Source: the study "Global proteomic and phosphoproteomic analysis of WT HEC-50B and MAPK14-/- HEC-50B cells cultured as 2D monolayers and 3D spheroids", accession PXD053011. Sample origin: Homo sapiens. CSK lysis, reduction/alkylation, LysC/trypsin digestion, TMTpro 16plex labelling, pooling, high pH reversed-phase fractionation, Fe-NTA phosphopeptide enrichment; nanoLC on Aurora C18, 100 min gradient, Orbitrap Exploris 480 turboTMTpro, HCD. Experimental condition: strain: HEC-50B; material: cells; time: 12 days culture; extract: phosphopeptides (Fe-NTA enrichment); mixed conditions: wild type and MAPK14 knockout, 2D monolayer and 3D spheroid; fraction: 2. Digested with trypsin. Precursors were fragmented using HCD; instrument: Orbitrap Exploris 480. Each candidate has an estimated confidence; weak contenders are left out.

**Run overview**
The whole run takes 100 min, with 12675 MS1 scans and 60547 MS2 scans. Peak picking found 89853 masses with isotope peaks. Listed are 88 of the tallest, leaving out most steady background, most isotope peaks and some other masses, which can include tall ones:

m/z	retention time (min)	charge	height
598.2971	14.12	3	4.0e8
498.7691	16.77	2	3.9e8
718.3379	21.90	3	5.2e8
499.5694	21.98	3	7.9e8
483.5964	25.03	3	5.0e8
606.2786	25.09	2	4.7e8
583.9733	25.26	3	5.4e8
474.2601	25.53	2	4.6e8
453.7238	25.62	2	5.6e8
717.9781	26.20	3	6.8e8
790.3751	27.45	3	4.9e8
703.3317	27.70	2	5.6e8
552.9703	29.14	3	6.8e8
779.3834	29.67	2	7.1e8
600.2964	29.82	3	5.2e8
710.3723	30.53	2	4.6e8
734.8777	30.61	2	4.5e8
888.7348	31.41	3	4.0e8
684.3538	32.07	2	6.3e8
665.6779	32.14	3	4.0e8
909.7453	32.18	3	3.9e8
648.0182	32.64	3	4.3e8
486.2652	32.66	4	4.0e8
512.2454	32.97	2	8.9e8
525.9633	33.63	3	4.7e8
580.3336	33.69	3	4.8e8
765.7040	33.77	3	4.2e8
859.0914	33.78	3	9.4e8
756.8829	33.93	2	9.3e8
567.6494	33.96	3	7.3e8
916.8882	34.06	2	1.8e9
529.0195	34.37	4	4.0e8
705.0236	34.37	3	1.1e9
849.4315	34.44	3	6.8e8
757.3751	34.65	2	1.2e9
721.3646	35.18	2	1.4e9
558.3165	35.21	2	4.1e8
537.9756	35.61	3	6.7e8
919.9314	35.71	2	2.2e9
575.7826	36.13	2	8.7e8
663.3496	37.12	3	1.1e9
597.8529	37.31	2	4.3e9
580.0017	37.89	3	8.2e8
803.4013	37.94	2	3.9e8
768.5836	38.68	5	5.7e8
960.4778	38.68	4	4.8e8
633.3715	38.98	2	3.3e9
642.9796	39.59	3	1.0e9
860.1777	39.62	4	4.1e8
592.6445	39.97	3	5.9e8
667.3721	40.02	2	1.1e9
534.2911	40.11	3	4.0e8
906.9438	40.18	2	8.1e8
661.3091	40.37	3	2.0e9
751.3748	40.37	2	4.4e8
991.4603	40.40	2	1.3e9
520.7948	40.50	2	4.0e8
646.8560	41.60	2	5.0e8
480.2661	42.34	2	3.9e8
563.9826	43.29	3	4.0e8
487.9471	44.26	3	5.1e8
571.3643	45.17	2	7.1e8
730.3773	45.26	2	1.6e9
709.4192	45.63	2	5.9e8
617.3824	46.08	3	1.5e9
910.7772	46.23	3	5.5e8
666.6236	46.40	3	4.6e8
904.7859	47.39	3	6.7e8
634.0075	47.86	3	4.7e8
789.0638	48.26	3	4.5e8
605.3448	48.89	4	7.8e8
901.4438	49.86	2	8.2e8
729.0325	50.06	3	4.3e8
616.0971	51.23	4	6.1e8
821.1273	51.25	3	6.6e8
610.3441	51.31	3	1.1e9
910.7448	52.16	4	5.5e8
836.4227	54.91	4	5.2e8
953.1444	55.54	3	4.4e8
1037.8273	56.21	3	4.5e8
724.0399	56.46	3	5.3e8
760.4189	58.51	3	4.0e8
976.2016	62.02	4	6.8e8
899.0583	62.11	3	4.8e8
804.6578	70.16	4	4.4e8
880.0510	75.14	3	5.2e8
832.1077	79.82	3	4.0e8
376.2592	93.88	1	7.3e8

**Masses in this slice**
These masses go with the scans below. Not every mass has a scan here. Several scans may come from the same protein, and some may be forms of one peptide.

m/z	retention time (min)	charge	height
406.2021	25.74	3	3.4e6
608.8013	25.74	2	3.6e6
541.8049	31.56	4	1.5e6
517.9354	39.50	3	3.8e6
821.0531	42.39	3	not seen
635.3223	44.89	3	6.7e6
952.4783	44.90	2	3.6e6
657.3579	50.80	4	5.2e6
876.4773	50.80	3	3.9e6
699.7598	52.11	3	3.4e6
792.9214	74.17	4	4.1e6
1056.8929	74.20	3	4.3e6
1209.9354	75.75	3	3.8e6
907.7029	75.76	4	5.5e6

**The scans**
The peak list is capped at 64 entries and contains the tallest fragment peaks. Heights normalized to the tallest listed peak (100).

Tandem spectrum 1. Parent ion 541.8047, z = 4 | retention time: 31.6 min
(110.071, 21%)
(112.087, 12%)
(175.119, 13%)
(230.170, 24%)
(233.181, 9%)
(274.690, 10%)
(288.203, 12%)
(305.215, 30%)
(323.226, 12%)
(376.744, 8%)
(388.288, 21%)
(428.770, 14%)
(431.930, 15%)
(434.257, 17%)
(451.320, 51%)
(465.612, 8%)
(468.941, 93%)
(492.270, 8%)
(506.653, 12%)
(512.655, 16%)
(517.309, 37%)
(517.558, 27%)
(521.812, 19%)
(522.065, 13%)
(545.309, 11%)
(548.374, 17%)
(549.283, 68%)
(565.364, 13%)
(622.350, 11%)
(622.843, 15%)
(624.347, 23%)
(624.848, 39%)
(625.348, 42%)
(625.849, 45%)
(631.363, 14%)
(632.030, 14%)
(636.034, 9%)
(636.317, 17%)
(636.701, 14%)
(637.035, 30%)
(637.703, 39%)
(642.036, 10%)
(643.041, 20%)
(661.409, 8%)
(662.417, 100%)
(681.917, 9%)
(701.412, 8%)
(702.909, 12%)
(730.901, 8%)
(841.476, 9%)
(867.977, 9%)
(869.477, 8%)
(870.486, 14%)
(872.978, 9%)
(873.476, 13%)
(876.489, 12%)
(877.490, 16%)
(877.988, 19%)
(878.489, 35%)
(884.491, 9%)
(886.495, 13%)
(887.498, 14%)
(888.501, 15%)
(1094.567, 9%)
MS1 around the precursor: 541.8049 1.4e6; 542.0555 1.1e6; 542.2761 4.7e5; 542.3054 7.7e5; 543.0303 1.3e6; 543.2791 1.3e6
Interpretation: [+304.2071]-EDSPRK[+304.2071]T[+79.9663]PNK[+304.2071] (0.95)
Source protein: Zinc finger protein 608 (ZNF608, Q9ULD9)
Interpreted peaks: 112.087 -> imm R-NH3, 305.215 -> whole tag, 434.257 -> b_1, 451.320 -> y_1, 517.309 -> p-H3PO4^4, 517.558 -> p-H3PO4^4+i, 549.283 -> b_2, 565.364 -> y_2, 636.317 -> b_3, 662.417 -> y_3, 702.909 -> b_7-H3PO4^2

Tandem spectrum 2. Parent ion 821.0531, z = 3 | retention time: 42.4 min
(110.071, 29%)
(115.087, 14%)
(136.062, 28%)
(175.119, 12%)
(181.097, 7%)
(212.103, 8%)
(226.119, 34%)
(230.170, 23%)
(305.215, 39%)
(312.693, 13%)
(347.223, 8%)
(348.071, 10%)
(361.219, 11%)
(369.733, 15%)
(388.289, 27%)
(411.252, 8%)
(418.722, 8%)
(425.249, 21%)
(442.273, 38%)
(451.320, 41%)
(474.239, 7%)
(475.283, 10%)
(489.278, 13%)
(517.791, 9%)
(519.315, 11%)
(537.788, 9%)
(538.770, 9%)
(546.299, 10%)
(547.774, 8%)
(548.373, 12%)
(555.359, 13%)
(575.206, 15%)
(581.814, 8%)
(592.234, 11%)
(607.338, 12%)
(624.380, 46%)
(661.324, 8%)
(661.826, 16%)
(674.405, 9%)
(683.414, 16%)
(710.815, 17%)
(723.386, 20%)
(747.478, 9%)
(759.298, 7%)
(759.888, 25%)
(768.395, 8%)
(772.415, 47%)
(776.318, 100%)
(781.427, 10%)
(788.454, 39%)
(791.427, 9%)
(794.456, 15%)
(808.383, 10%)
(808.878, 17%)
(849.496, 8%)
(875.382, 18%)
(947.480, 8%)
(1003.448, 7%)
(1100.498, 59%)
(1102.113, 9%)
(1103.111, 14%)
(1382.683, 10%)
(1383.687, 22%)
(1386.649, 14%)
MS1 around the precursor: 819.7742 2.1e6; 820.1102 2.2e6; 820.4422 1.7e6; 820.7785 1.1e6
Interpretation: [+304.2071]-HLS[+79.9663]PQQGGATPQVPSPC[+57.0215]C[+57.0215]R (0.99)
Source protein: Sentrin-specific protease 3 (SENP3, Q9H4L4)
Interpreted peaks: 110.071 -> imm H, 175.119 -> y_1, 226.119 -> int. PQ, 305.215 -> whole tag, 312.693 -> b_3-H3PO4^2, 361.219 -> b_4-H3PO4^2, 425.249 -> b_5-H3PO4^2, 442.273 -> b_1, 474.239 -> b_5^2, 489.278 -> b_6-H3PO4^2, 517.791 -> b_7-H3PO4^2, 546.299 -> b_8-H3PO4^2, 555.359 -> b_2, 575.206 -> y_4-NH3, 581.814 -> b_9-H3PO4^2, 592.234 -> y_4, 624.380 -> b_3-H3PO4, 759.298 -> y_6-NH3, 776.318 -> y_6, 849.496 -> b_5-H3PO4, 875.382 -> y_7, 1003.448 -> y_8, 1100.498 -> y_9

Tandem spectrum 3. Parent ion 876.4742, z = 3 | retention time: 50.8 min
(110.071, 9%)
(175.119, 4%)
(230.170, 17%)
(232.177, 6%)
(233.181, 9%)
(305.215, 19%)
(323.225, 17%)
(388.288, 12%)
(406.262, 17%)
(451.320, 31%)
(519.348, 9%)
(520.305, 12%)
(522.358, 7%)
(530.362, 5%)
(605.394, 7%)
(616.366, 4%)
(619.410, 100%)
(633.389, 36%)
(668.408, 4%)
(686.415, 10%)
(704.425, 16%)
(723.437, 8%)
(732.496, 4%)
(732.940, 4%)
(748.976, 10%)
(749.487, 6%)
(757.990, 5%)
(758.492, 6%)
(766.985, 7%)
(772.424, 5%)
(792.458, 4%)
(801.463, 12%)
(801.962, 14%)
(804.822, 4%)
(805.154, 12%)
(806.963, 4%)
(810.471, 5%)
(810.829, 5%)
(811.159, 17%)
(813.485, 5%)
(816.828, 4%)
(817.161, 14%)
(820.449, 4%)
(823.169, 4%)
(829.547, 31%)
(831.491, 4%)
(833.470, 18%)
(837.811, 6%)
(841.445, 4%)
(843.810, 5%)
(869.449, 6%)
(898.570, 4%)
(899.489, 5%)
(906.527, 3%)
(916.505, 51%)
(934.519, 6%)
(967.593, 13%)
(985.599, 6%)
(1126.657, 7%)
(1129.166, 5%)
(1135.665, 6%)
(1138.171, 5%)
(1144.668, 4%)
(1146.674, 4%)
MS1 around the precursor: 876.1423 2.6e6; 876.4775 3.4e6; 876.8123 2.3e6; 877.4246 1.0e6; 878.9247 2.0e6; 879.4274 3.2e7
Interpretation: [+304.2071]-TLNAET[+79.9663]PK[+304.2071]SS[+79.9663]PLPAK[+304.2071] with an M+1 precursor (0.95)
Source protein: 7SK snRNA methylphosphate capping enzyme (MEPCE, Q7L2J0)
Interpreted peaks: 305.215 -> whole tag, 406.262 -> b_1, 451.320 -> y_1, 519.348 -> b_2, 522.358 -> y_2, 530.362 -> int. PK[+304.2071], 605.394 -> a_3, 616.366 -> b_3-NH3, 619.410 -> y_3, 633.389 -> b_3, 686.415 -> b_4-H2O, 704.425 -> b_4, 723.437 -> b_8-H3PO4^2, 732.496 -> y_4, 772.424 -> b_8^2, 806.963 -> y_9^2, 829.547 -> y_5, 833.470 -> b_5, 898.570 -> y_6-H3PO4, 916.505 -> b_6-H3PO4, 985.599 -> y_7-H3PO4

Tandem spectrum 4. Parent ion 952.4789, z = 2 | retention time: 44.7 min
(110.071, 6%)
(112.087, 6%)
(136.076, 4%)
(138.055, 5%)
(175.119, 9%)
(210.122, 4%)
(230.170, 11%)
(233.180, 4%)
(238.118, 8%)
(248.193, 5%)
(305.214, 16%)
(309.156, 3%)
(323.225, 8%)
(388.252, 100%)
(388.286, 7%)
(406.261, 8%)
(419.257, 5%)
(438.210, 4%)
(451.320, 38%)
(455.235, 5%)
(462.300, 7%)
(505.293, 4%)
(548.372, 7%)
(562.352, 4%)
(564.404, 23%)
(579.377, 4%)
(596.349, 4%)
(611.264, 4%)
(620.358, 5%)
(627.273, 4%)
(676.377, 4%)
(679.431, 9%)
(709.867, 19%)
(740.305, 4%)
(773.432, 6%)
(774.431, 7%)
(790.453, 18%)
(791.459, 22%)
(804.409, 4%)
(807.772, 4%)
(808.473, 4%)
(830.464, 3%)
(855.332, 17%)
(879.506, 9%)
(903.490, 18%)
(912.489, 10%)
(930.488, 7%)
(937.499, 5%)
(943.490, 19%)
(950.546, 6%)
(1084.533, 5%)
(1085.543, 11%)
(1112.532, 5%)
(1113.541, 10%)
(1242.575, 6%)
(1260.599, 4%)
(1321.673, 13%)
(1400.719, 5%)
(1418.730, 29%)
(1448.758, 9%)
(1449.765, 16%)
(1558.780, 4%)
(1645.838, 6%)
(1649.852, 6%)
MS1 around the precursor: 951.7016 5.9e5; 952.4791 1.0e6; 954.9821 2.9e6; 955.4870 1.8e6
Interpretation: [+304.2071]-T[+79.9663]PPNC[+57.0215]AAEDIK[+304.2071] (0.99)
Source protein: Zinc finger protein 608 (ZNF608, Q9ULD9)
Interpreted peaks: 305.214 -> whole tag, 309.156 -> int. PPN, 451.320 -> y_1, 564.404 -> y_2, 611.264 -> int. PPNC[+57.0215]AA, 679.431 -> y_3, 709.867 -> y_10^2, 808.473 -> y_4, 879.506 -> y_5, 903.490 -> p-H3PO4^2, 950.546 -> y_6, 1242.575 -> b_9-H3PO4, 1321.673 -> y_9, 1400.719 -> y_10-H2O, 1418.730 -> y_10

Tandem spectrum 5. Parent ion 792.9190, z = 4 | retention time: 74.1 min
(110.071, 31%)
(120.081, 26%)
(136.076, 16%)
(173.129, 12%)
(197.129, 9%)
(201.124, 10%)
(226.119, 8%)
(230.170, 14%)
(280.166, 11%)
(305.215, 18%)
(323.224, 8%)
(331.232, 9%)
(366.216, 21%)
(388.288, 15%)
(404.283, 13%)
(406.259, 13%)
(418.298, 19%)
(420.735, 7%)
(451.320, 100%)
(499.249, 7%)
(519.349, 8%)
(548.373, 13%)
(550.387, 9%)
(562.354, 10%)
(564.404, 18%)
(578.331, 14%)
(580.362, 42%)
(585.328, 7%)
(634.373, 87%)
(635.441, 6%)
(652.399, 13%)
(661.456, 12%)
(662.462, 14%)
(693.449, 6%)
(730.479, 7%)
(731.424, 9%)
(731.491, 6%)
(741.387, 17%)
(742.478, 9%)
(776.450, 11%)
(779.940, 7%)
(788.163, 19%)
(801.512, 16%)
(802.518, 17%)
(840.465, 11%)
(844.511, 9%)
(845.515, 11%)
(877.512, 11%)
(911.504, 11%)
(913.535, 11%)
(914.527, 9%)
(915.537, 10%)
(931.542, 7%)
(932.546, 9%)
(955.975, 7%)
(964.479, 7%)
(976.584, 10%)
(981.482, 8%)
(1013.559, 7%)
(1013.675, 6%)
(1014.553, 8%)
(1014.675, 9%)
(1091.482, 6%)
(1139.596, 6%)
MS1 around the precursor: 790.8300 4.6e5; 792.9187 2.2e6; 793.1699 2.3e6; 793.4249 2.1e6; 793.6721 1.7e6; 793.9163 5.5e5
Interpretation: [+304.2071]-ITDPLSLNTC[+57.0215]TDEGHVVLAS[+79.9663]PLK[+304.2071] (0.99)
Source protein: 7SK snRNA methylphosphate capping enzyme (MEPCE, Q7L2J0)
Interpreted peaks: 110.071 -> imm H, 305.215 -> whole tag, 331.232 -> y_3^2, 418.298 -> b_1, 451.320 -> y_1, 519.349 -> b_2, 564.404 -> y_2, 634.373 -> b_3, 661.456 -> y_3, 730.479 -> y_4-H3PO4, 731.424 -> b_4, 801.512 -> y_5-H3PO4, 802.518 -> y_5-H3PO4+i, 844.511 -> b_5, 913.535 -> b_6-H2O, 931.542 -> b_6, 1013.675 -> y_7-H3PO4

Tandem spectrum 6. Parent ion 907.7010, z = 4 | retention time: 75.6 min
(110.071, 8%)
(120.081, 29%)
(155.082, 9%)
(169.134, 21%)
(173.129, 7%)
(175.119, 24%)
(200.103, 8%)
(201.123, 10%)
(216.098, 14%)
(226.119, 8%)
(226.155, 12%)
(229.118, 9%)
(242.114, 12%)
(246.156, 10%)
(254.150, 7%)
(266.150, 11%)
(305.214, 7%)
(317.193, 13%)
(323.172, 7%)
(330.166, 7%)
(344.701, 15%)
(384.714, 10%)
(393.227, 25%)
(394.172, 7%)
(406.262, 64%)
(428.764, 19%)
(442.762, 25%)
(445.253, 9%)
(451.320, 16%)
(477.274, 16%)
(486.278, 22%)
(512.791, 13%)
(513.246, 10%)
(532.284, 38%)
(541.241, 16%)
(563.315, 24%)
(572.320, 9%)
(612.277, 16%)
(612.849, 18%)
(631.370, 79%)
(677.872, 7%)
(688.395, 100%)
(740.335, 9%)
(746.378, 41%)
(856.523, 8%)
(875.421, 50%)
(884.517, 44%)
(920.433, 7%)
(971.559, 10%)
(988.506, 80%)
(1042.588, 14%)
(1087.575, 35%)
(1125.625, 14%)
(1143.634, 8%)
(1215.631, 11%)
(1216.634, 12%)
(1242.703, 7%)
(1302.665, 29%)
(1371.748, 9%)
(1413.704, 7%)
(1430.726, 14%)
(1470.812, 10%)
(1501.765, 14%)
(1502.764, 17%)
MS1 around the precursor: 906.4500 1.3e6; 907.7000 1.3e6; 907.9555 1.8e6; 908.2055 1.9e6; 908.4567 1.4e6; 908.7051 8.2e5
Interpretation: [+304.2071]-TPQGPVSATVEVSS[+79.9663]PTGFAQSQVLEDVSQAAR (0.75); else [+304.2071]-TPQGPVSATVEVS[+79.9663]SPTGFAQSQVLEDVSQAAR (0.20); else [+304.2071]-TPQGPVSATVEVSSPT[+79.9663]GFAQSQVLEDVSQAAR (0.05)
The peaks do not settle the modification site.
Source protein: Synemin (SYNM, O15061)
Interpreted peaks for the first candidate: 120.081 -> imm F, 155.082 -> int. GP, 173.129 -> int. TV-CO, 175.119 -> y_1, 200.103 -> int. AQ, 201.123 -> int. TV, 216.098 -> int. QS, 226.119 -> int. PQ, 229.118 -> int. VE, 246.156 -> y_2, 254.150 -> int. GPV, 305.214 -> whole tag, 317.193 -> y_3, 330.166 -> int. TVE, 406.262 -> b_1, 445.253 -> y_4, 532.284 -> y_5, 631.370 -> b_3, 688.395 -> b_4, 746.378 -> y_7, 856.523 -> a_6, 875.421 -> y_8, 884.517 -> b_6, 988.506 -> y_9, 1042.588 -> b_8, 1087.575 -> y_10, 1125.625 -> b_9-H2O, 1143.634 -> b_9, 1215.631 -> y_11, 1216.634 -> y_11+i, 1242.703 -> b_10, 1302.665 -> y_12, 1371.748 -> b_11, 1413.704 -> y_13-NH3, 1430.726 -> y_13, 1470.812 -> b_12, 1501.765 -> y_14, 1502.764 -> y_14+i

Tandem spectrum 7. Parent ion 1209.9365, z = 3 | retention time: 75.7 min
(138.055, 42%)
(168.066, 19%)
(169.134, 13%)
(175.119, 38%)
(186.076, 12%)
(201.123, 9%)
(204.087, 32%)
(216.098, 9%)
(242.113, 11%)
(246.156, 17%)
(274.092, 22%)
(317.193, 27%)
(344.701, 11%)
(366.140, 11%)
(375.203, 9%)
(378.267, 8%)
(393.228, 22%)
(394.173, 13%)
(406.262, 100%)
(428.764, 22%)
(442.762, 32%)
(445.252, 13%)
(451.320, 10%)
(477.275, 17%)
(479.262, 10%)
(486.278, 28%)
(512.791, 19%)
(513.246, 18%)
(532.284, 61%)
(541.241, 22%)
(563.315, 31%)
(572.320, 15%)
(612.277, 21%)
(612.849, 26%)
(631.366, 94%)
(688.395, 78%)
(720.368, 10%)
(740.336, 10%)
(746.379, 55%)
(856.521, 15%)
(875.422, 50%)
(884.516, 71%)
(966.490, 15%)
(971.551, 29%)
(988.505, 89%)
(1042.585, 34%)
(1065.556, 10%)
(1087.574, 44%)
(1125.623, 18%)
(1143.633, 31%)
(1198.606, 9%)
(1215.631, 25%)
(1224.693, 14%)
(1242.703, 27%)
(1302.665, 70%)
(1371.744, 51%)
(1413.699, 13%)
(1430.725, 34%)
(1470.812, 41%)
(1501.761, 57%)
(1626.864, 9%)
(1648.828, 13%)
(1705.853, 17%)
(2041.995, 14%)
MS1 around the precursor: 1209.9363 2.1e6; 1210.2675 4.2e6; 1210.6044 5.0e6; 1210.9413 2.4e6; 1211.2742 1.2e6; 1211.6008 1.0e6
Interpretation: [+304.2071]-TPQGPVSATVEVSS[+79.9663]PTGFAQSQVLEDVSQAAR (0.70); else [+304.2071]-TPQGPVSATVEVSSPT[+79.9663]GFAQSQVLEDVSQAAR (0.15); else [+304.2071]-TPQGPVSATVEVS[+79.9663]SPTGFAQSQVLEDVSQAAR (0.10)
The peaks do not settle the modification site.
Source protein: Synemin (SYNM, O15061)
Interpreted peaks for the first candidate: 175.119 -> y_1, 201.123 -> int. TV, 216.098 -> int. QS, 246.156 -> y_2, 317.193 -> y_3, 378.267 -> a_1, 406.262 -> b_1, 445.252 -> y_4, 479.262 -> int. PQGPV, 532.284 -> y_5, 688.395 -> b_4, 746.379 -> y_7, 856.521 -> a_6, 875.422 -> y_8, 884.516 -> b_6, 971.551 -> b_7, 988.505 -> y_9, 1042.585 -> b_8, 1087.574 -> y_10, 1125.623 -> b_9-H2O, 1143.633 -> b_9, 1198.606 -> y_11-NH3, 1215.631 -> y_11, 1224.693 -> b_10-H2O, 1242.703 -> b_10, 1302.665 -> y_12, 1371.744 -> b_11, 1413.699 -> y_13-NH3, 1430.725 -> y_13, 1470.812 -> b_12, 1501.761 -> y_14, 1626.864 -> b_14-H3PO4, 1648.828 -> y_15, 1705.853 -> y_16

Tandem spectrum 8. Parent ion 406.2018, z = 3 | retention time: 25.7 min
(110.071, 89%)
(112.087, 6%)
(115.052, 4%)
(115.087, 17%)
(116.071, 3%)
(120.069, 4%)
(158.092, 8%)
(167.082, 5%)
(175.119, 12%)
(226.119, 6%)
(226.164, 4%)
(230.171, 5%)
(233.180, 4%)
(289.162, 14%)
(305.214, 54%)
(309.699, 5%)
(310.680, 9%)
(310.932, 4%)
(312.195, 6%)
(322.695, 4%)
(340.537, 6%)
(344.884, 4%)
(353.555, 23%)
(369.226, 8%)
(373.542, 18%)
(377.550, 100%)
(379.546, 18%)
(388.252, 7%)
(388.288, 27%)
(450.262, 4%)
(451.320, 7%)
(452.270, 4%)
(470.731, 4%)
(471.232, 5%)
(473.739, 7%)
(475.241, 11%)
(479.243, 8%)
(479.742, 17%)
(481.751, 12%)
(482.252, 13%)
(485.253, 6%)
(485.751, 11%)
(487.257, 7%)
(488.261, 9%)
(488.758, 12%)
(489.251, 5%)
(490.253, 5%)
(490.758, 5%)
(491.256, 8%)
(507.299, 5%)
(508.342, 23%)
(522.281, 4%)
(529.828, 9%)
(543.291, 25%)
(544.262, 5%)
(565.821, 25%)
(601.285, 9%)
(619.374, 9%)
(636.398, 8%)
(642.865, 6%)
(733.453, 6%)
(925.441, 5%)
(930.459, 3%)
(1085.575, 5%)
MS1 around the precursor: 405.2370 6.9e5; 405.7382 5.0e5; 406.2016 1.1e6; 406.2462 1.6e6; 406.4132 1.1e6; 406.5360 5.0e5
Interpretation: [+304.2071]-GRGS[+79.9663]WGGR (0.90)
Source protein: 7SK snRNA methylphosphate capping enzyme (MEPCE, Q7L2J0)
Interpreted peaks: 112.087 -> imm R-NH3, 158.092 -> y_1-NH3, 175.119 -> y_1, 289.162 -> y_3, 305.214 -> whole tag, 322.695 -> b_4-H3PO4^2, 373.542 -> p-H3PO4^3, 475.241 -> y_4, 544.262 -> y_5-H3PO4, 601.285 -> y_6-H3PO4

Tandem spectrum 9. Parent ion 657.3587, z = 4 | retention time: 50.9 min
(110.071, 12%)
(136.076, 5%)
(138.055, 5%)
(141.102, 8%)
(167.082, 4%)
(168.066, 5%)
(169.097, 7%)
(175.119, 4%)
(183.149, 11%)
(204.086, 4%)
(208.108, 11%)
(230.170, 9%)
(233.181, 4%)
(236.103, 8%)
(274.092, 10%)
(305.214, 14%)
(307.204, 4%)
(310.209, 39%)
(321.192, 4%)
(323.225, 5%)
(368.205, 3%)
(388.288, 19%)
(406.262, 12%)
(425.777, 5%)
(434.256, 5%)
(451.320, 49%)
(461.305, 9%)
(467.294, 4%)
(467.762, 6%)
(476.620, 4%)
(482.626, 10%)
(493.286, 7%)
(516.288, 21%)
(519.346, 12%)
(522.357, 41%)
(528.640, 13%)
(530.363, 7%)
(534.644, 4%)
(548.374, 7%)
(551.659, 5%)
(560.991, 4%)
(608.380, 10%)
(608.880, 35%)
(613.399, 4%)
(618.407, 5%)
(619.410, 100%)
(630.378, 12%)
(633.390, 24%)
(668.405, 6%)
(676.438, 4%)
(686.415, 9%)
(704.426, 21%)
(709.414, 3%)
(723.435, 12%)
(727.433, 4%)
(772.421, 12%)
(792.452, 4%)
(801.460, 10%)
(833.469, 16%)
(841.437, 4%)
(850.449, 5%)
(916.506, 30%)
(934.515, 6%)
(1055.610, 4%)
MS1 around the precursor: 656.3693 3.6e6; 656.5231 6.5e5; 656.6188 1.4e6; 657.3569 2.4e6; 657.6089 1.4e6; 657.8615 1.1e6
Interpretation: [+304.2071]-TLNAETPK[+304.2071]S[+79.9663]S[+79.9663]PLPAK[+304.2071] (0.55); else [+304.2071]-TLNAET[+79.9663]PK[+304.2071]SS[+79.9663]PLPAK[+304.2071] (0.35); else [+304.2071]-TLNAET[+79.9663]PK[+304.2071]S[+79.9663]SPLPAK[+304.2071] (0.05)
The peaks do not settle the modification site.
Source protein: 7SK snRNA methylphosphate capping enzyme (MEPCE, Q7L2J0)
Interpreted peaks for the first candidate: 141.102 -> int. PA-CO, 169.097 -> int. PA, 305.214 -> whole tag, 310.209 -> y_3^2, 406.262 -> b_1, 451.320 -> y_1, 519.346 -> b_2, 522.357 -> y_2, 530.363 -> int. PK[+304.2071], 619.410 -> y_3, 633.390 -> b_3, 686.415 -> b_4-H2O, 704.426 -> b_4, 723.435 -> b_8-H2O^2, 833.469 -> b_5, 850.449 -> b_10-H3PO4^2, 916.506 -> b_6-H2O, 934.515 -> b_6

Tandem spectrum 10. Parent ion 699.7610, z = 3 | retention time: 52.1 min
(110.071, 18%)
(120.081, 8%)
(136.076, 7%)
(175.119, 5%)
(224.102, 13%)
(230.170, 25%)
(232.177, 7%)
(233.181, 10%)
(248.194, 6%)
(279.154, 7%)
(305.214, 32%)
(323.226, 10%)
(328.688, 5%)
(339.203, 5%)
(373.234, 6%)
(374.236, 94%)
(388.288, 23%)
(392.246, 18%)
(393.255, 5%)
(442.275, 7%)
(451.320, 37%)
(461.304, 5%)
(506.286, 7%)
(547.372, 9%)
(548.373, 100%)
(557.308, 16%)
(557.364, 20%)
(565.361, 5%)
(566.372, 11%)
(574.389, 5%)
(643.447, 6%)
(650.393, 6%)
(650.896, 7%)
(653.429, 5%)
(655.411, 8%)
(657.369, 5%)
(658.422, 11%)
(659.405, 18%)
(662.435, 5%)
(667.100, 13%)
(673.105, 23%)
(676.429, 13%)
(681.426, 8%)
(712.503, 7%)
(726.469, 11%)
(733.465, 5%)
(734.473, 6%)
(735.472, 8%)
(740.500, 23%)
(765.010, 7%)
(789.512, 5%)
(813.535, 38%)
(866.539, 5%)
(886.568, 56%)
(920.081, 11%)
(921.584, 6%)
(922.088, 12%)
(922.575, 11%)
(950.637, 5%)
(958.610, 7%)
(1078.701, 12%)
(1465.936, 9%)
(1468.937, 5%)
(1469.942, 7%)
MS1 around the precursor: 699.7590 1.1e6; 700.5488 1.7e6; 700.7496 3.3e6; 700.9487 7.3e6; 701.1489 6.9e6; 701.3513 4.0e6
Interpretation: [+304.2071]-S[+79.9663]PPLK[+304.2071]PIQPK[+304.2071] (0.99)
Source protein: Zinc finger protein 608 (ZNF608, Q9ULD9)
Interpreted peaks: 305.214 -> whole tag, 339.203 -> int. PIQ, 451.320 -> y_1, 548.373 -> y_2, 557.364 -> b_5-H3PO4^2, 643.447 -> int. PLK[+304.2071], 658.422 -> y_3-H2O, 659.405 -> y_3-NH3, 662.435 -> b_7-H3PO4^2, 667.100 -> p-H3PO4^3, 676.429 -> y_3, 681.426 -> b_4-H3PO4, 726.469 -> b_8-H3PO4^2, 740.500 -> int. PPLK[+304.2071], 765.010 -> y_8^2, 789.512 -> y_4, 813.535 -> y_9^2, 886.568 -> y_5, 950.637 -> int. PPLK[+304.2071]PI

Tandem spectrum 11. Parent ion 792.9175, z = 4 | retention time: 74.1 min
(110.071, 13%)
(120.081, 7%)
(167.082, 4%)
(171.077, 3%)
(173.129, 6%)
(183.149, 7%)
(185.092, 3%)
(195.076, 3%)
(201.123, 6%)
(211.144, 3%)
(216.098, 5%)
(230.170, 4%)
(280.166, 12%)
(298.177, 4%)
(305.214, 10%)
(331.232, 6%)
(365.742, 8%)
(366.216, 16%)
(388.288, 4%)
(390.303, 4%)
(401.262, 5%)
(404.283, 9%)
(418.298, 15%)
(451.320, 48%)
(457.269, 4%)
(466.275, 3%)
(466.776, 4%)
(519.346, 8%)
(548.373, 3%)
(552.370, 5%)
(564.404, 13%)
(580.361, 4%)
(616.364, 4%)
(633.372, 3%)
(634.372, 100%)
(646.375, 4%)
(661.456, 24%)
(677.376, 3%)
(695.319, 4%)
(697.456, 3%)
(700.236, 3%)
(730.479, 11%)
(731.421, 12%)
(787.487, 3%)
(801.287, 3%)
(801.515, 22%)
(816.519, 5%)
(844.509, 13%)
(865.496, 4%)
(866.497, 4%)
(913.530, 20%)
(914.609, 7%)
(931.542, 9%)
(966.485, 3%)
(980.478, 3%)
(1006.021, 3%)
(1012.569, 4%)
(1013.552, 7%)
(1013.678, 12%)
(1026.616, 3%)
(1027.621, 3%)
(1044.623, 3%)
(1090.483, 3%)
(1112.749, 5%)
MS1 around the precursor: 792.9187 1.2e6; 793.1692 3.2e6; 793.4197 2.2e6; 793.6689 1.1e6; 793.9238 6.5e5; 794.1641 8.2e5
Same precursor as scan 5 and at about the same time. Recurring here: that scan's b_3, b_4, b_5, b_6, y_1, y_2, y_3 and y_3^2.
Interpretation: [+304.2071]-ITDPLSLNTC[+57.0215]TDEGHVVLAS[+79.9663]PLK[+304.2071] (0.99)
Source protein: 7SK snRNA methylphosphate capping enzyme (MEPCE, Q7L2J0)
Interpreted peaks: 110.071 -> imm H, 173.129 -> int. LS-CO, 183.149 -> int. PL-CO, 201.123 -> int. LS, 211.144 -> int. PL, 216.098 -> int. NT, 280.166 -> int. PLS-H2O, 298.177 -> int. PLS, 305.214 -> whole tag, 331.232 -> y_3^2, 365.742 -> y_4-H3PO4^2, 390.303 -> a_1, 401.262 -> y_5-H3PO4^2, 418.298 -> b_1, 451.320 -> y_1, 519.346 -> b_2, 564.404 -> y_2, 616.364 -> b_3-H2O, 634.372 -> b_3, 661.456 -> y_3, 730.479 -> y_4-H3PO4, 731.421 -> b_4, 801.515 -> y_5-H3PO4, 816.519 -> a_5, 844.509 -> b_5, 913.530 -> b_6-H2O, 931.542 -> b_6, 1012.569 -> y_6, 1026.616 -> b_7-H2O, 1027.621 -> b_7-H2O+i, 1044.623 -> b_7

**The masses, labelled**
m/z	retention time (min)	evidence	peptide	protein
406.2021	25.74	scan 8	[+304.2071]-GRGS[+79.9663]WGGR	MEPCE
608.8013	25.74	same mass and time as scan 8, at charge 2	[+304.2071]-GRGS[+79.9663]WGGR	MEPCE
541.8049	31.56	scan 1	[+304.2071]-EDSPRK[+304.2071]T[+79.9663]PNK[+304.2071]	ZNF608
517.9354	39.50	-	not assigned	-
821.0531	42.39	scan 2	[+304.2071]-HLS[+79.9663]PQQGGATPQVPSPC[+57.0215]C[+57.0215]R	SENP3
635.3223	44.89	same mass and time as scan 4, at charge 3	[+304.2071]-T[+79.9663]PPNC[+57.0215]AAEDIK[+304.2071]	ZNF608
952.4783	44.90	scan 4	[+304.2071]-T[+79.9663]PPNC[+57.0215]AAEDIK[+304.2071]	ZNF608
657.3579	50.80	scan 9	[+304.2071]-TLNAETPK[+304.2071]S[+79.9663]S[+79.9663]PLPAK[+304.2071] (site uncertain)	MEPCE
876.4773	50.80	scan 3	[+304.2071]-TLNAET[+79.9663]PK[+304.2071]SS[+79.9663]PLPAK[+304.2071] with an M+1 precursor	MEPCE
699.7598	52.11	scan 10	[+304.2071]-S[+79.9663]PPLK[+304.2071]PIQPK[+304.2071]	ZNF608
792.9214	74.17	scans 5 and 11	[+304.2071]-ITDPLSLNTC[+57.0215]TDEGHVVLAS[+79.9663]PLK[+304.2071]	MEPCE
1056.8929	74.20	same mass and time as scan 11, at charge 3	[+304.2071]-ITDPLSLNTC[+57.0215]TDEGHVVLAS[+79.9663]PLK[+304.2071]	MEPCE
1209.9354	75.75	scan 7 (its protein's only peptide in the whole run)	[+304.2071]-TPQGPVSATVEVSS[+79.9663]PTGFAQSQVLEDVSQAAR (site uncertain)	SYNM (rests on one peptide)
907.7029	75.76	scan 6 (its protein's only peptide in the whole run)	[+304.2071]-TPQGPVSATVEVSS[+79.9663]PTGFAQSQVLEDVSQAAR (site uncertain)	SYNM (rests on one peptide)

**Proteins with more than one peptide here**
- Scans 1, 4 and 10: 3 peptides of Zinc finger protein 608 (ZNF608, Q9ULD9). These scans cover residues 481-491, 782-791 and 1268-1277 of its 1512 residues.
- Scans 3, 5, 8, 9 and 11: 3 peptides of 7SK snRNA methylphosphate capping enzyme (MEPCE, Q7L2J0). These scans cover residues 208-222, 235-257 and 387-394 of its 689 residues.